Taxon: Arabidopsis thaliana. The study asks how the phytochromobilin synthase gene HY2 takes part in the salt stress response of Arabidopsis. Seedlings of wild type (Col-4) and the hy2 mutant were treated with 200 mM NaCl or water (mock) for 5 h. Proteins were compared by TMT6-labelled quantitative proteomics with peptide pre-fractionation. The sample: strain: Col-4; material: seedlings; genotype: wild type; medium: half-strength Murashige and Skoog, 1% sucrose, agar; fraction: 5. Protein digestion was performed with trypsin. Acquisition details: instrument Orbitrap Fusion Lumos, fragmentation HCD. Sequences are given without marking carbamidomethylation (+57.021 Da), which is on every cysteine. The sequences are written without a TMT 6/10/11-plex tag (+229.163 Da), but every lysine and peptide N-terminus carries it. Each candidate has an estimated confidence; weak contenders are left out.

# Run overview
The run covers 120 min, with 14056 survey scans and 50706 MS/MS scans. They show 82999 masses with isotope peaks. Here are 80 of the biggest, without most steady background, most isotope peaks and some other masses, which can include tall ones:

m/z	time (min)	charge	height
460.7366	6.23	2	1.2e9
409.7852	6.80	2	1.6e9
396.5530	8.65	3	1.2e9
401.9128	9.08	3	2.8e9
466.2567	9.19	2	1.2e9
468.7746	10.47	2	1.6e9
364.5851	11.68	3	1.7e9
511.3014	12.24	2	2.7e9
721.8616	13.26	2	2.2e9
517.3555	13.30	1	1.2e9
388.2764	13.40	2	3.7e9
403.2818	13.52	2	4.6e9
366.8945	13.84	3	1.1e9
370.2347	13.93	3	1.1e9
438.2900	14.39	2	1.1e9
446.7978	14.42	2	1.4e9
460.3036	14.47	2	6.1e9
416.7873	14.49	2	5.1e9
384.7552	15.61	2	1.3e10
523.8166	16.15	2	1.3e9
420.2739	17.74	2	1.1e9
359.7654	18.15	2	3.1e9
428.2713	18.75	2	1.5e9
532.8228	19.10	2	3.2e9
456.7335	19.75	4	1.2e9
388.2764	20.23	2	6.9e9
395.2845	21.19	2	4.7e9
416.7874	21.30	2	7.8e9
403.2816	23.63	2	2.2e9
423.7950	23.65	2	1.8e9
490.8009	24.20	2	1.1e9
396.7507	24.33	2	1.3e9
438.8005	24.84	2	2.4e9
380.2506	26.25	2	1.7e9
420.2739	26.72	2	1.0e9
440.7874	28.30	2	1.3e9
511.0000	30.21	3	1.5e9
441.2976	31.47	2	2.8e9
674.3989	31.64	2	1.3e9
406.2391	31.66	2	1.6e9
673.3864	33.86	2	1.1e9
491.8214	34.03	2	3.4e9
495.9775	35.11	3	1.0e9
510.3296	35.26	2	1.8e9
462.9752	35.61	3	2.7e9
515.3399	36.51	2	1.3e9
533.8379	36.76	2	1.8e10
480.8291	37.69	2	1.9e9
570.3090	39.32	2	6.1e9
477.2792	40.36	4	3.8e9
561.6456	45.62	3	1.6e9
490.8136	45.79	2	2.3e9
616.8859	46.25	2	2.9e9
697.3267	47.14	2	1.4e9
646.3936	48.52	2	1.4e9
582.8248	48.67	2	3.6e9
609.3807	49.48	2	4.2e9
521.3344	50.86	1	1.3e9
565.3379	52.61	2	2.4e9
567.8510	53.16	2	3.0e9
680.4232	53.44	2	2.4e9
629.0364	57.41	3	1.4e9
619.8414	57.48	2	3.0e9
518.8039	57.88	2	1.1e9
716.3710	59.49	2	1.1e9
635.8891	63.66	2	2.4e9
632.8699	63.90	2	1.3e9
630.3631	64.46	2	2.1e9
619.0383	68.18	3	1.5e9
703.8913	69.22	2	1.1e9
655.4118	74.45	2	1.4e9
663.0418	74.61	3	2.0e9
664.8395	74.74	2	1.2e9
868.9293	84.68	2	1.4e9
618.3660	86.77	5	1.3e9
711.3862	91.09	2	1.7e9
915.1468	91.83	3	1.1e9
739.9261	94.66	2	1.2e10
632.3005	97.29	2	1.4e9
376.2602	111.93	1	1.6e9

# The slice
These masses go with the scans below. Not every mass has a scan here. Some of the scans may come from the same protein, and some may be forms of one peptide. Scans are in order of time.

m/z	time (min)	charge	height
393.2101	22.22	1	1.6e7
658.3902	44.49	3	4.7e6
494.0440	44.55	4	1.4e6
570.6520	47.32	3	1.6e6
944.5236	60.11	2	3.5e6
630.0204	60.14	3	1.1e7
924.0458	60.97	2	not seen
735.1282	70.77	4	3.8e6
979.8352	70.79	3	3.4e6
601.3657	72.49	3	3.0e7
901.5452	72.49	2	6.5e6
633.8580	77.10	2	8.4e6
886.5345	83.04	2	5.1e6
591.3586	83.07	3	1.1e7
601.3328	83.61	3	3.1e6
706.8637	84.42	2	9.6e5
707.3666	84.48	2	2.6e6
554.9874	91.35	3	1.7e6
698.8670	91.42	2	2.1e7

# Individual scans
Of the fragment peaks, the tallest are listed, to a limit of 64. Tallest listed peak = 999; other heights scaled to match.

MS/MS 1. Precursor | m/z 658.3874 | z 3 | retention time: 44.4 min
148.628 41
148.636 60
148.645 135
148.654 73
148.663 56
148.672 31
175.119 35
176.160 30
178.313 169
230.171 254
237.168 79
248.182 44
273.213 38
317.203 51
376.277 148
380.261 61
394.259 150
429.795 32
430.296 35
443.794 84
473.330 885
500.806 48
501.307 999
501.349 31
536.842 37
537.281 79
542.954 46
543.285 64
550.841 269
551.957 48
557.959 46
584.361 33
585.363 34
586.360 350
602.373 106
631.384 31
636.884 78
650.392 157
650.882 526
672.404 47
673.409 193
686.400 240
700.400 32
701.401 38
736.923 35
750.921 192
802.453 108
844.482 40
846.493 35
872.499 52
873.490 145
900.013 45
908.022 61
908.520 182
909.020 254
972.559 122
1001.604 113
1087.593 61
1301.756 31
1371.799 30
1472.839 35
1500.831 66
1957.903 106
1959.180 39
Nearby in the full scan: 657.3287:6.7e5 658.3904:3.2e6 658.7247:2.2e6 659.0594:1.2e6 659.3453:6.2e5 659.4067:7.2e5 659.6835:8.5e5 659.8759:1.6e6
First choice: AKEVDVAEAEPK, probability 0.99
From: hypothetical protein (AT9943_LOCUS17890, A0A7G2F3Z3)
Explained peaks: y1 at 376.277 | y2 at 473.330 | y2^2 at 237.168 | y3 at 602.373 | y4 at 673.409 | y5 at 802.453 | y6 at 873.490 | y7 at 972.559 | y8 at 1087.593 | b3^2 at 394.259 | b4^2 at 443.794 | b5 at 1001.604 | b5^2 at 501.307 | b6^2 at 550.841 | b7^2 at 586.360 | b8^2 at 650.882 | b9 at 1371.799 | b9^2 at 686.400 | b10 at 1500.831 | b10^2 at 750.921 | y3-H2O at 584.361 | a1 at 273.213 | a10 at 1472.839 | KEVD internal at 701.401 | intact tag at 230.171

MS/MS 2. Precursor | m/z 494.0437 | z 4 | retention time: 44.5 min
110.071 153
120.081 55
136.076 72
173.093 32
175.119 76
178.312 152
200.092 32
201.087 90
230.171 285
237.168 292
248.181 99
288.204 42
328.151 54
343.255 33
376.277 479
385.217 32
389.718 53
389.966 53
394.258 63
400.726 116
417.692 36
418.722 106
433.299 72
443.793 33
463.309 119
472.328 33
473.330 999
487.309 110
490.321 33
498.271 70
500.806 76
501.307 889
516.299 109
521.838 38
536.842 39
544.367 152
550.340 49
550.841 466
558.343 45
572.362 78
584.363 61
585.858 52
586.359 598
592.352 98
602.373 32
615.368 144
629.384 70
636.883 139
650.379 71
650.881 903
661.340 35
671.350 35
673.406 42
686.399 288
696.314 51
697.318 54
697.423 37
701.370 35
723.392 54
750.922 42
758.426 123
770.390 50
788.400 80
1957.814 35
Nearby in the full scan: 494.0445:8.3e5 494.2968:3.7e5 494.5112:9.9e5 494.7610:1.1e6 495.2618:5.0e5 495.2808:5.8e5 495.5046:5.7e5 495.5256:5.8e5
The same neutral mass as scan 1, in a different charge state and at about the same time. The peaks in common include scan 1's b8^2, b9^2, b10^2, y1, y2, y2^2, y3 and y4.
First choice: AKEVDVAEAEPK, probability 0.99
From: hypothetical protein (AT9943_LOCUS17890, A0A7G2F3Z3)
Explained peaks: y1 at 376.277 | y2 at 473.330 | y2^2 at 237.168 | y3 at 602.373 | y4 at 673.406 | b3^2 at 394.258 | b4^2 at 443.793 | b5^2 at 501.307 | b6^2 at 550.841 | b7^2 at 586.359 | b8^2 at 650.881 | b9^2 at 686.399 | b10^2 at 750.922 | y3-H2O at 584.363 | AE-CO internal at 173.093 | AE internal at 201.087 | KE internal at 487.309 | intact tag at 230.171

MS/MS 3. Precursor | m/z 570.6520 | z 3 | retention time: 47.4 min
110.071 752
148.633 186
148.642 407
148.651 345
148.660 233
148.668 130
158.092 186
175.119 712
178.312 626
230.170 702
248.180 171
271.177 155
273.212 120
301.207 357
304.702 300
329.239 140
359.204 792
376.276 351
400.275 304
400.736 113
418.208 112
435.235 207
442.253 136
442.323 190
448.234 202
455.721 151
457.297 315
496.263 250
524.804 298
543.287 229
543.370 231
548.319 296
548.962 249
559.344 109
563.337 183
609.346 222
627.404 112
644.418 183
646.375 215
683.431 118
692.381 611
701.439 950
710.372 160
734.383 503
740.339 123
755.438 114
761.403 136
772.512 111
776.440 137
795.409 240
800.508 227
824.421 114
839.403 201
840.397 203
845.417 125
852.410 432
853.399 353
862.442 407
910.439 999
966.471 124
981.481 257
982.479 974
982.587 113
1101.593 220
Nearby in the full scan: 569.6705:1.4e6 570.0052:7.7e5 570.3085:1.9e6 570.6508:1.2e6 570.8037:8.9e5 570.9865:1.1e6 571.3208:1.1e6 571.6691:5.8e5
First choice: VLTTGVN[+0.9840]GELHPSR, probability 0.90
From: Phenylalanine ammonia-lyase 1 (PAL1, P35510)
Explained peaks: y1 at 175.119 | y3 at 359.204 | y4 at 496.263 | y5 at 609.346 | y7 at 795.409 | y8 at 910.439 | y8^2 at 455.721 | b1 at 329.239 | b2 at 442.323 | b3 at 543.370 | b4 at 644.418 | b5 at 701.439 | b6 at 800.508 | b9 at 1101.593 | y1-NH3 at 158.092 | b5-H2O at 683.431 | a6 at 772.512 | LHPS internal at 435.235 | imm. H at 110.071 | intact tag at 230.170

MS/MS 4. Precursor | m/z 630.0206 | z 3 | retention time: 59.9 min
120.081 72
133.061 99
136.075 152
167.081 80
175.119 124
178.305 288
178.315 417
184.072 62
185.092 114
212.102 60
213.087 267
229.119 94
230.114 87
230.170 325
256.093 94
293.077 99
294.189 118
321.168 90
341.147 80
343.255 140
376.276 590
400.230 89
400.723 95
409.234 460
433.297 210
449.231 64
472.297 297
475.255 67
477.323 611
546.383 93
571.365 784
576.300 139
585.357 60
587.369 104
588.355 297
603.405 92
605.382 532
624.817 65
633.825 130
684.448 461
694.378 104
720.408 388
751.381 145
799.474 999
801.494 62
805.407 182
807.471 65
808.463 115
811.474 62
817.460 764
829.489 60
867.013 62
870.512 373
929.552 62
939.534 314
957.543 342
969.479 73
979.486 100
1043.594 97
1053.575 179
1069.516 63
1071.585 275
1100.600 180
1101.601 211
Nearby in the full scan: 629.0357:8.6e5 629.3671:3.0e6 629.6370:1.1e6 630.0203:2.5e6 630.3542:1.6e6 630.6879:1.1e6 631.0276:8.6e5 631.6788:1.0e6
First choice: IEVIDASNPDQTK, probability 0.99
From: Pyridoxine/pyridoxamine 5'-phosphate oxidase 2 (PPOX2, Q9ZPY1)
Explained peaks: y1 at 376.276 | y2 at 477.323 | y3 at 605.382 | y4 at 720.408 | y5 at 817.460 | y5^2 at 409.234 | b1 at 343.255 | b2 at 472.297 | b3 at 571.365 | b4 at 684.448 | b5 at 799.474 | b6 at 870.512 | b7 at 957.543 | b8 at 1071.585 | y3-H2O at 587.369 | y3-NH3 at 588.355 | y3-H2O^2 at 294.189 | y5-H2O^2 at 400.230 | y5-NH3^2 at 400.723 | b7-H2O at 939.534 | b8-H2O at 1053.575 | a7 at 929.552 | a8 at 1043.594 | PD-CO internal at 185.092 | NP internal at 212.102 | PD internal at 213.087 | EV internal at 229.119 | QT internal at 230.114 | PDQ internal at 341.147 | intact tag at 230.170

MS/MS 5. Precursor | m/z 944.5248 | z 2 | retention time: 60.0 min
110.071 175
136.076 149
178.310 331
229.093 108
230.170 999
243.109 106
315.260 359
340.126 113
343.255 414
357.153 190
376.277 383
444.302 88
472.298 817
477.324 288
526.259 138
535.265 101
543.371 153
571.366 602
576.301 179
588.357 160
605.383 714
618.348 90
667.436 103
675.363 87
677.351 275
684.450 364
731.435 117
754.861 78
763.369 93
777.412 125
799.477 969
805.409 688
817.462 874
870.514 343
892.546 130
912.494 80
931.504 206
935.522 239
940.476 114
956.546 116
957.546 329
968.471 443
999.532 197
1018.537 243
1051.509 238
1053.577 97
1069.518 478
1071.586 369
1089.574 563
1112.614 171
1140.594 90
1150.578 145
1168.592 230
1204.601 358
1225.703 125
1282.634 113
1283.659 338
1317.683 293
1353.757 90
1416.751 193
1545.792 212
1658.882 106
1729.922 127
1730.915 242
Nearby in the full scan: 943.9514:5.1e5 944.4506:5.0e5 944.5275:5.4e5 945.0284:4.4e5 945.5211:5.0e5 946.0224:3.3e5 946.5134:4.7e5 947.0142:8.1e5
The same neutral mass as scan 4, at another charge and at about the same time. The peaks in common include scan 4's b5, b6, b7, b8, y1, y2, y3 and y5.
First choice: IEVIDASNPDQTK, probability 0.99
From: Pyridoxine/pyridoxamine 5'-phosphate oxidase 2 (PPOX2, Q9ZPY1)
Explained peaks: y1 at 376.277 | y2 at 477.324 | y3 at 605.383 | y5 at 817.462 | y6 at 931.504 | y7 at 1018.537 | y8 at 1089.574 | y9 at 1204.601 | y10 at 1317.683 | y11 at 1416.751 | y12 at 1545.792 | b1 at 343.255 | b2 at 472.298 | b3 at 571.366 | b4 at 684.450 | b5 at 799.477 | b6 at 870.514 | b7 at 957.546 | b8 at 1071.586 | b10 at 1283.659 | y3-NH3 at 588.357 | b8-H2O at 1053.577 | a1 at 315.260 | a2 at 444.302 | a3 at 543.371 | precursor-H2O^2 at 935.522 | intact tag at 230.170
Probable co-eluting peptide: LM[+15.9949]QLPQHQQQQLLAQQQQQLR [z=3] - b3 at 618.348 | b4 at 731.435 | b6 at 956.546 | y8 at 999.532 | y9 at 1112.614 | y10 at 1225.703 | y11 at 1353.757

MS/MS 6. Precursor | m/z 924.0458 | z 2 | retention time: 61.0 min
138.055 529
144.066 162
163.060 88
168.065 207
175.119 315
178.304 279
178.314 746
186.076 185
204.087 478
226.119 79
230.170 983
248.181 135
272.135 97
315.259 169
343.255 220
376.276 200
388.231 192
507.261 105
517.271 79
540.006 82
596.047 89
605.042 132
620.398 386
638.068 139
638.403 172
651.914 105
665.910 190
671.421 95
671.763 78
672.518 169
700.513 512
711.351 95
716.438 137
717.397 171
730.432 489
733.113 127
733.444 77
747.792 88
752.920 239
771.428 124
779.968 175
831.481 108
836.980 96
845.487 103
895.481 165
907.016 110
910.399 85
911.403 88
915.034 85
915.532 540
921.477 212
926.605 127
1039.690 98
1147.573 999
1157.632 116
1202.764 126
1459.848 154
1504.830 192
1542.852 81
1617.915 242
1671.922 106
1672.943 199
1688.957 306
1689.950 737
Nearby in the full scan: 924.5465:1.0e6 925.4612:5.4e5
First choice: LKPELYQEVNR, probability 0.99
From: Beta-ureidopropionase (PYD3, Q8H183)
Explained peaks: y1 at 175.119 | y3 at 388.231 | y4 at 517.271 | y7 at 921.477 | y9 at 1147.573 | y10 at 1504.830 | y10^2 at 752.920 | b1 at 343.255 | b2 at 700.513 | b4 at 926.605 | b5 at 1039.690 | b6 at 1202.764 | b7^2 at 665.910 | b8 at 1459.848 | b8^2 at 730.432 | b9^2 at 779.968 | b10^2 at 836.980 | y2-NH3 at 272.135 | a1 at 315.259 | a2 at 672.518 | precursor-H2O^2 at 915.034 | precursor-NH3^2 at 915.532 | intact tag at 230.170

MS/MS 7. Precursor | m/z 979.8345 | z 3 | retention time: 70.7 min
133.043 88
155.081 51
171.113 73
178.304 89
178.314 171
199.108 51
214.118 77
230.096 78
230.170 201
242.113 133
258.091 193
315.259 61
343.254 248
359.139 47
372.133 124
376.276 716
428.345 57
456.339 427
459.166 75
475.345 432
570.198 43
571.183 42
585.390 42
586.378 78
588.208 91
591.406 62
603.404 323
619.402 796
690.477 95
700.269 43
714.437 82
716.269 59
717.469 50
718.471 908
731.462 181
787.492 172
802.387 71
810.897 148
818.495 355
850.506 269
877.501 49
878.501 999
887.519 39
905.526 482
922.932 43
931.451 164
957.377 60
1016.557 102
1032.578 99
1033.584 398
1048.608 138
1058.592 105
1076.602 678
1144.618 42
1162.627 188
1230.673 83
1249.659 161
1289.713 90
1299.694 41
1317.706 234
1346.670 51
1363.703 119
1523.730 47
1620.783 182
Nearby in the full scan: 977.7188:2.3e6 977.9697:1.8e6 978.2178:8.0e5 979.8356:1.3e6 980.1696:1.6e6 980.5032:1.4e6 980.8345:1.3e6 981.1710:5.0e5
First choice: LIYVCPTPGSPCNSEQSSQQVK, probability 0.99
From: Pyridoxine/pyridoxamine 5'-phosphate oxidase 2 (PPOX2, Q9ZPY1)
Explained peaks: y1 at 376.276 | y2 at 475.345 | y3 at 603.404 | y4 at 731.462 | y5 at 818.495 | y6 at 905.526 | y7 at 1033.584 | y8 at 1162.627 | y9 at 1249.659 | y10 at 1363.703 | y11 at 1523.730 | y12 at 1620.783 | y12^2 at 810.897 | y15^2 at 931.451 | b1 at 343.254 | b2 at 456.339 | b3 at 619.402 | b4 at 718.471 | b5 at 878.501 | b7 at 1076.602 | b9 at 1230.673 | b10 at 1317.706 | y3-H2O at 585.390 | y3-NH3 at 586.378 | y4-NH3 at 714.437 | y6-H2O at 887.519 | y7-NH3 at 1016.557 | y8-H2O at 1144.618 | y10-NH3 at 1346.670 | y12-NH3^2 at 802.387 | y15-NH3^2 at 922.932 | b7-H2O at 1058.592 | b10-H2O at 1299.694 | a1 at 315.259 | a2 at 428.345 | a3 at 591.406 | a4 at 690.477 | a5 at 850.506 | a7 at 1048.608 | a10 at 1289.713 | PG internal at 155.081 | PT-CO internal at 171.113 | PT internal at 199.108 | CP-CO internal at 230.096 | PGS internal at 242.113 | CP internal at 258.091 | CPT internal at 359.139 | PCN internal at 372.133 | SPCN internal at 459.166 | PCNSE internal at 588.208 | PCNSEQ internal at 716.269 | imm. C(cam) at 133.043 | intact tag at 230.170

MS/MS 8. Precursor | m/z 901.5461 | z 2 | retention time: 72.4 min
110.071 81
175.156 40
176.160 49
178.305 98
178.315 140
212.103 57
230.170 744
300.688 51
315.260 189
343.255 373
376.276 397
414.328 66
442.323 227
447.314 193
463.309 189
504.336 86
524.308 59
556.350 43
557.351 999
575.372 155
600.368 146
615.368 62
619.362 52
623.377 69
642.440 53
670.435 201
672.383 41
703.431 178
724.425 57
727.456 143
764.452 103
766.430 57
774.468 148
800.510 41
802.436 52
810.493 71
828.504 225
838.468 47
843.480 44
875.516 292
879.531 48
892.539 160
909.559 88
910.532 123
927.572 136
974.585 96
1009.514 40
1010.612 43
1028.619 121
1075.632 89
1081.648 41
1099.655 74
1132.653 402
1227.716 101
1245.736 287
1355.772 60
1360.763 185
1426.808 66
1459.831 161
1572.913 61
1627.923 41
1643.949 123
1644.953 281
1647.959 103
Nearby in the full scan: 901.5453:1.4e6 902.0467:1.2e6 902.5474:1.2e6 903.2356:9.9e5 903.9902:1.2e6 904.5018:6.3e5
First choice: LVDIGTVTAQQAK, probability 0.99
From: NADH dehydrogenase [ubiquinone] iron-sulfur protein 2 (NAD7, P93306)
Explained peaks: y1 at 376.276 | y2 at 447.314 | y3 at 575.372 | y4 at 703.431 | y5 at 774.468 | y6 at 875.516 | y7 at 974.585 | y8 at 1075.632 | y9 at 1132.653 | y10 at 1245.736 | y10^2 at 623.377 | y11 at 1360.763 | y12 at 1459.831 | b1 at 343.255 | b2 at 442.323 | b3 at 557.351 | b4 at 670.435 | b5 at 727.456 | b6 at 828.504 | b7 at 927.572 | b8 at 1028.619 | b9 at 1099.655 | b10 at 1227.716 | b11 at 1355.772 | b12 at 1426.808 | b6-H2O at 810.493 | b7-H2O at 909.559 | b8-H2O at 1010.612 | b9-H2O at 1081.648 | a1 at 315.260 | a2 at 414.328 | a4 at 642.440 | a6 at 800.510 | precursor-H2O^2 at 892.539 | intact tag at 230.170

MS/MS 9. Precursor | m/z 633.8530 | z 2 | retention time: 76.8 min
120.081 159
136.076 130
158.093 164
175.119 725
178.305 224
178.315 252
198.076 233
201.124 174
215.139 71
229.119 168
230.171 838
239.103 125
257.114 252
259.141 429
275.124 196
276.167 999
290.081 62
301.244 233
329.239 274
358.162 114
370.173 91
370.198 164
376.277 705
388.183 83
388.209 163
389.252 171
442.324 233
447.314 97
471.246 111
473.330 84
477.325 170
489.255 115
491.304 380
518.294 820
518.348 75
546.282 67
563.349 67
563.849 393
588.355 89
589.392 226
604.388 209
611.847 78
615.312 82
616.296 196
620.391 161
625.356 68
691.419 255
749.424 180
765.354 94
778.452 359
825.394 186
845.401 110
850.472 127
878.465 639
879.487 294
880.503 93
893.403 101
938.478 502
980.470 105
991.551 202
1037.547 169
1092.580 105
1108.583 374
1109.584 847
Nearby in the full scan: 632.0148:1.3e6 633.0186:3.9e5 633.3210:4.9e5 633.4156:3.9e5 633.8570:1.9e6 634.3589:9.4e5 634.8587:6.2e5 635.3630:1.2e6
First choice: VLFCEITR, probability 0.90
From: NADH dehydrogenase [ubiquinone] iron-sulfur protein 2 (NAD7, P93306)
Explained peaks: y1 at 175.119 | y2 at 276.167 | y3 at 389.252 | y4 at 518.294 | y6 at 825.394 | y7 at 938.478 | b1 at 329.239 | b2 at 442.324 | b3 at 589.392 | b4 at 749.424 | b5 at 878.465 | b6 at 991.551 | y1-NH3 at 158.093 | y2-NH3 at 259.141 | a1 at 301.244 | a5 at 850.472 | IT internal at 215.139 | CE internal at 290.081 | imm. F at 120.081 | intact tag at 230.171

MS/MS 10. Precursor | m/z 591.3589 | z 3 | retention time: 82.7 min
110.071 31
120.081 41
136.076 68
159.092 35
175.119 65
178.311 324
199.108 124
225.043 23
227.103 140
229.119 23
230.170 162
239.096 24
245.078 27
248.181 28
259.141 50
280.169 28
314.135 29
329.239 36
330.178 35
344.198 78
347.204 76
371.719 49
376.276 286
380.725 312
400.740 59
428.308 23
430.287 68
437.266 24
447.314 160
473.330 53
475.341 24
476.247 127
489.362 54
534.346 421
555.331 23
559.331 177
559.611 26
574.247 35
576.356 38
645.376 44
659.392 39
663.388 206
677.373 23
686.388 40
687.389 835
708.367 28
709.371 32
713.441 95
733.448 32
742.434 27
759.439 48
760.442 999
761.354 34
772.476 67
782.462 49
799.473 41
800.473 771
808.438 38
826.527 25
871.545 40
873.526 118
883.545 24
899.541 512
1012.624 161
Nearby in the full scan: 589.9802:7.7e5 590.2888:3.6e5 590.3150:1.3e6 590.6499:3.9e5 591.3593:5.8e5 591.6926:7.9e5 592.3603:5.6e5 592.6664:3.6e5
First choice: SLEQIVLPESAK, probability 0.99
From: Beta-ureidopropionase (PYD3, Q8H183)
Explained peaks: y1 at 376.276 | y2 at 447.314 | y3 at 534.346 | y4 at 663.388 | y5 at 760.442 | y5^2 at 380.725 | y6 at 873.526 | y6^2 at 437.266 | b2 at 430.287 | b3 at 559.331 | b4 at 687.389 | b5 at 800.473 | b6 at 899.541 | b7 at 1012.624 | y4-H2O at 645.376 | y5-H2O at 742.434 | y5-H2O^2 at 371.719 | b5-H2O at 782.462 | a4 at 659.392 | a5 at 772.476 | a6 at 871.545 | PE-CO internal at 199.108 | PE internal at 227.103 | PES internal at 314.135 | intact tag at 230.170

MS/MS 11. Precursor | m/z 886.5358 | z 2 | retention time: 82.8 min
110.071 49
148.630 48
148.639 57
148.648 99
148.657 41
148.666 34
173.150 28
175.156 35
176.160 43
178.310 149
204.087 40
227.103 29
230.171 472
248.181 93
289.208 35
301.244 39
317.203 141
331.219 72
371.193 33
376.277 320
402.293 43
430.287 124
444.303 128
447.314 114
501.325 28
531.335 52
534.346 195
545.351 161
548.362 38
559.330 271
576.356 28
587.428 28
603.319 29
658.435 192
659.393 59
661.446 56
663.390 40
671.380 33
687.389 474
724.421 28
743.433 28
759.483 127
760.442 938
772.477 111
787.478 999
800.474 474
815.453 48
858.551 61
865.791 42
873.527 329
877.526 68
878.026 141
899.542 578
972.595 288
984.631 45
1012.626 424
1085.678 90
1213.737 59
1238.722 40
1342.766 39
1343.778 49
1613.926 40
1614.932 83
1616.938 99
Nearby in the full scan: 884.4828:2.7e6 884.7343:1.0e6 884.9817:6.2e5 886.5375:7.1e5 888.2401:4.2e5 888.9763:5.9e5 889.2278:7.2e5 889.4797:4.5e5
Same neutral mass as scan 10, at another charge and at about the same time. Recurring here: scan 10's b6, b7, y1, y2, y3, y4, y5 and y6.
First choice: SLEQIVLPESAK, probability 0.99
From: Beta-ureidopropionase (PYD3, Q8H183)
Explained peaks: y1 at 376.277 | y2 at 447.314 | y3 at 534.346 | y4 at 663.390 | y5 at 760.442 | y6 at 873.527 | y7 at 972.595 | y8 at 1085.678 | y9 at 1213.737 | b1 at 317.203 | b2 at 430.287 | b3 at 559.330 | b4 at 687.389 | b5 at 800.474 | b6 at 899.542 | b7 at 1012.626 | b9 at 1238.722 | a1 at 289.208 | a2 at 402.293 | a3 at 531.335 | a4 at 659.393 | a5 at 772.477 | a7 at 984.631 | precursor-H2O^2 at 877.526 | precursor-NH3^2 at 878.026 | PE internal at 227.103 | LEQ internal at 371.193 | intact tag at 230.171

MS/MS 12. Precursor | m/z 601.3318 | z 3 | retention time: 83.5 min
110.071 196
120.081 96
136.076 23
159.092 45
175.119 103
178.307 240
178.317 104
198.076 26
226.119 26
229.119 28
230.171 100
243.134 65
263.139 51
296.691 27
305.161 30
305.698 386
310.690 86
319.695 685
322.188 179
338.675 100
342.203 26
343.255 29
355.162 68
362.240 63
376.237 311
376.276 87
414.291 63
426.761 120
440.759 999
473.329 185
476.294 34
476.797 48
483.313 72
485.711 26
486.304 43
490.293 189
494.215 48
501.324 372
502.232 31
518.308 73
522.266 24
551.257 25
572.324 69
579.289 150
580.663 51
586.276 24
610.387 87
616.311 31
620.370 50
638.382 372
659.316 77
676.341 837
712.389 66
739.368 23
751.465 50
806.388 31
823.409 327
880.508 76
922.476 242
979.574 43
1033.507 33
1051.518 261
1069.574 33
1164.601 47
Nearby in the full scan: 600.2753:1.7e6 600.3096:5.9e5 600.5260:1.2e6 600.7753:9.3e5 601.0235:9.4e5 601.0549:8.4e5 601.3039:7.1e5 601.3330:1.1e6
First choice: IASHLEVFPGAEFR, probability 0.99
From: TraB family protein (AXX17_At1g04680, A0A178W1Q7)
Explained peaks: y1 at 175.119 | y2 at 322.188 | y3^2 at 226.119 | y4 at 522.266 | y5 at 579.289 | y6 at 676.341 | y6^2 at 338.675 | y7 at 823.409 | y8 at 922.476 | y9 at 1051.518 | y10 at 1164.601 | b1 at 343.255 | b2 at 414.291 | b3 at 501.324 | b4 at 638.382 | b4^2 at 319.695 | b5 at 751.465 | b5^2 at 376.237 | b6 at 880.508 | b6^2 at 440.759 | b7 at 979.574 | b7^2 at 490.293 | y2-NH3 at 305.161 | y6-NH3 at 659.316 | y7-NH3 at 806.388 | y9-H2O at 1033.507 | b3-H2O at 483.313 | b4-H2O at 620.370 | b4-H2O^2 at 310.690 | a3 at 473.329 | a4 at 610.387 | EV internal at 229.119 | LE internal at 243.134 | LEV internal at 342.203 | PGAE internal at 355.162 | PGAEF internal at 502.232 | imm. H at 110.071 | imm. F at 120.081 | intact tag at 230.171

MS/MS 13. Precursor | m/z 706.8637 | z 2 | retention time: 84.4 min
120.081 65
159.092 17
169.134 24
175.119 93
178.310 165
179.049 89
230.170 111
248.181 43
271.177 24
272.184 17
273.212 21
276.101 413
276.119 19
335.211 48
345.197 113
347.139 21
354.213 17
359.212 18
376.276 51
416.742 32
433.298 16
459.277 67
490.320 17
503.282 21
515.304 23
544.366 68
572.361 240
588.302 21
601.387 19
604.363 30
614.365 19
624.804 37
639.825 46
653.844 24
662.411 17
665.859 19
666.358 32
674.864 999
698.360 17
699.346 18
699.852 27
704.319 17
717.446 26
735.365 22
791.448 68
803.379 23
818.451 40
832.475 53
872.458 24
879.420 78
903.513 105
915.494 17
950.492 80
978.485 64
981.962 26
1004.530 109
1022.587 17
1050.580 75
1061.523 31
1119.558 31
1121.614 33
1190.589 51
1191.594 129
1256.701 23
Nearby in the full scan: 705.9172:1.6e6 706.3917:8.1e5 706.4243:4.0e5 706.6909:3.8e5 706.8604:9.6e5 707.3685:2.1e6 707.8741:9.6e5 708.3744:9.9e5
First choice: DWGFSGVM[+15.9949]LR, probability 0.90
From: NADH dehydrogenase [ubiquinone] iron-sulfur protein 2 (NAD7, P93306)
Explained peaks: y1 at 175.119 | b1 at 345.197 | b3 at 588.302 | b4 at 735.365 | b6 at 879.420 | b7 at 978.485 | y2-NH3 at 271.177 | y6-CH4SO at 614.365 | y8-CH4SO at 818.451 | y9-CH4SO at 1004.530 | b8-CH4SO at 1061.523 | a2 at 503.282 | a7 at 950.492 | precursor-CH4SO^2 at 674.864 | imm. F at 120.081 | imm. W at 159.092 | intact tag at 230.170

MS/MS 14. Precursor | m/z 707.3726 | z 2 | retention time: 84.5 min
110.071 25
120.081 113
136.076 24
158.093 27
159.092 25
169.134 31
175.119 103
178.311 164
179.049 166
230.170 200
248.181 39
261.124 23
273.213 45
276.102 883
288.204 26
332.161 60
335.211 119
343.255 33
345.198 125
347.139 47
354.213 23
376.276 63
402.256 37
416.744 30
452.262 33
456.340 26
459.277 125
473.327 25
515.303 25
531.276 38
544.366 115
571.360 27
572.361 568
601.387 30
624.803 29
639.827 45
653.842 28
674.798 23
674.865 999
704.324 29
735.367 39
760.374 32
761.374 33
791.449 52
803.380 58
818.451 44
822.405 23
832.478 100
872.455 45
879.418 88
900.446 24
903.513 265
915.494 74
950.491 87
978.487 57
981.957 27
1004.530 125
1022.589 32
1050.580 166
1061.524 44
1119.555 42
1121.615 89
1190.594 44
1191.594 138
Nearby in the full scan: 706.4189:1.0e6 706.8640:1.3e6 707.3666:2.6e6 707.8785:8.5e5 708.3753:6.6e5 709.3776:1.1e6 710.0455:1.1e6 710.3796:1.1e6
First choice: DWGFSGVM[+15.9949]LR via the M+1 peak, probability 0.80
From: NADH dehydrogenase [ubiquinone] iron-sulfur protein 2 (NAD7, P93306), if the peptide is right
Explained peaks: y1 at 175.119 | y2 at 288.204 | b1 at 345.198 | b2 at 531.276 | b4 at 735.367 | b5 at 822.405 | b6 at 879.418 | b7 at 978.487 | y1-NH3 at 158.093 | y8-CH4SO at 818.451 | y9-CH4SO at 1004.530 | b8-CH4SO at 1061.524 | a7 at 950.491 | precursor-CH4SO^2 at 674.865 | imm. F at 120.081 | imm. W at 159.092 | intact tag at 230.170

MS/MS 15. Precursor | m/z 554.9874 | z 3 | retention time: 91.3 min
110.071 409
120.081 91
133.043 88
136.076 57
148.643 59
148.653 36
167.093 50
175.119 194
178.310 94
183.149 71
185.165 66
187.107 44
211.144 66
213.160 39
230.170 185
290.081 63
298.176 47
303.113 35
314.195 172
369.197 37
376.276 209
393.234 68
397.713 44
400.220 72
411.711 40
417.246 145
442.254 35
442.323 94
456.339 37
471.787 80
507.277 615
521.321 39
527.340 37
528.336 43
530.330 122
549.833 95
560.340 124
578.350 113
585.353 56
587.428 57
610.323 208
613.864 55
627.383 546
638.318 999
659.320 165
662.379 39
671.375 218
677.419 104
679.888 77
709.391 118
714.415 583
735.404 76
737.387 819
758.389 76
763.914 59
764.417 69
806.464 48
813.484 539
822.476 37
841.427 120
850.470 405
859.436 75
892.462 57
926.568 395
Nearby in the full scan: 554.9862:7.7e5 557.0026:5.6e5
First choice: YNMVIVSPILER, probability 0.99
From: Beta-ureidopropionase (PYD3, Q8H183)
Explained peaks: y1 at 175.119 | y3 at 417.246 | y4 at 530.330 | y5 at 627.383 | y5^2 at 314.195 | y6 at 714.415 | y7 at 813.484 | y8 at 926.568 | b1 at 393.234 | b2 at 507.277 | b3 at 638.318 | b4 at 737.387 | b5 at 850.470 | y3-NH3 at 400.220 | a3 at 610.323 | a4 at 709.391 | a5 at 822.476 | PI-CO internal at 183.149 | VI-CO internal at 185.165 | VS internal at 187.107 | PI internal at 211.144 | VI internal at 213.160 | SPI internal at 298.176 | imm. Y at 136.076 | intact tag at 230.170

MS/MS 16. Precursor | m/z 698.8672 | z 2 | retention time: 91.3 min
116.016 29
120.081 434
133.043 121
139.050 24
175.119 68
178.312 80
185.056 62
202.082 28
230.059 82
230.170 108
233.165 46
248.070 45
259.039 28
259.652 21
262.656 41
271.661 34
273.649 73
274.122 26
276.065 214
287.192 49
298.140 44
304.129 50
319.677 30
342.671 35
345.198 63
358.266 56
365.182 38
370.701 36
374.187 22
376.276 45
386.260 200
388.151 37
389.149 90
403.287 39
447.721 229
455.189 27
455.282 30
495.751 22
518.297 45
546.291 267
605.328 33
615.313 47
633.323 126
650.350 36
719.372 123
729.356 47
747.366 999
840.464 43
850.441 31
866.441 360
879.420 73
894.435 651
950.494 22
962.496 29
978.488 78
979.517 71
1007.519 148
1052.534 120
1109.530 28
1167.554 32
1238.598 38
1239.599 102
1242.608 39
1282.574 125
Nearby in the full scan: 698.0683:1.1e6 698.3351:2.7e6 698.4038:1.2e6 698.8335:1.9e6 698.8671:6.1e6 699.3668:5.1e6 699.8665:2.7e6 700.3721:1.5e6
Against scan 13, this peptide measures about 15.99 Da lighter. The peaks in common include that scan's b1, b6, b7 and y1.
First choice: DWGFSGVMLR, probability 0.99
From: NADH dehydrogenase [ubiquinone] iron-sulfur protein 2 (NAD7, P93306)
Explained peaks: y1 at 175.119 | y9 at 1052.534 | b1 at 345.198 | b6 at 879.420 | b7 at 978.488 | b8 at 1109.530 | a7 at 950.494 | imm. F at 120.081 | intact tag at 230.170

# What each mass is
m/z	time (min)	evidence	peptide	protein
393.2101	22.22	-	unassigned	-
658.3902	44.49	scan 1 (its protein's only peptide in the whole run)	AKEVDVAEAEPK	hypothetical protein (A0A7G2F3Z3) (rests on one peptide)
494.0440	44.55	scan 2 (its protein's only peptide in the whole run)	AKEVDVAEAEPK	hypothetical protein (A0A7G2F3Z3) (rests on one peptide)
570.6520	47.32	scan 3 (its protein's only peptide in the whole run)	VLTTGVN[+0.9840]GELHPSR	PAL1 (rests on one peptide)
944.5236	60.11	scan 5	IEVIDASNPDQTK	PPOX2
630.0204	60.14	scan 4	IEVIDASNPDQTK	PPOX2
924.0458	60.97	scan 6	LKPELYQEVNR	PYD3
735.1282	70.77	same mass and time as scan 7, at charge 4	LIYVCPTPGSPCNSEQSSQQVK	PPOX2
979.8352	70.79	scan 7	LIYVCPTPGSPCNSEQSSQQVK	PPOX2
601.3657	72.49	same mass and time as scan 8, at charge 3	LVDIGTVTAQQAK	NAD7
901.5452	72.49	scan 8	LVDIGTVTAQQAK	NAD7
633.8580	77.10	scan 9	VLFCEITR	NAD7
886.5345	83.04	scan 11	SLEQIVLPESAK	PYD3
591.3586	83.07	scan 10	SLEQIVLPESAK	PYD3
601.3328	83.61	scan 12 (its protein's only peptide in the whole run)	IASHLEVFPGAEFR	TraB family protein (A0A178W1Q7) (rests on one peptide)
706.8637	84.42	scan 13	DWGFSGVM[+15.9949]LR	NAD7
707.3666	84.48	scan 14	DWGFSGVM[+15.9949]LR via the M+1 peak (uncertain)	NAD7, if the peptide is right
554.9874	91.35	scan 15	YNMVIVSPILER	PYD3
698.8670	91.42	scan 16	DWGFSGVMLR	NAD7

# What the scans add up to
- Scans 4, 5 and 7: 2 peptides of Pyridoxine/pyridoxamine 5'-phosphate oxidase 2 (PPOX2, Q9ZPY1). These scans cover residues 95-107 and 124-145 of its 198 residues.
- Scans 6, 10, 11 and 15: 3 peptides of Beta-ureidopropionase (PYD3, Q8H183). These scans cover residues 31-41, 51-62 and 174-185 of its 408 residues.
- Scans 8, 9, 13 and 16: 3 peptides of NADH dehydrogenase [ubiquinone] iron-sulfur protein 2 (NAD7, P93306). These scans cover residues 103-110 and 203-225 of its 394 residues. Scan 14 may belong here too.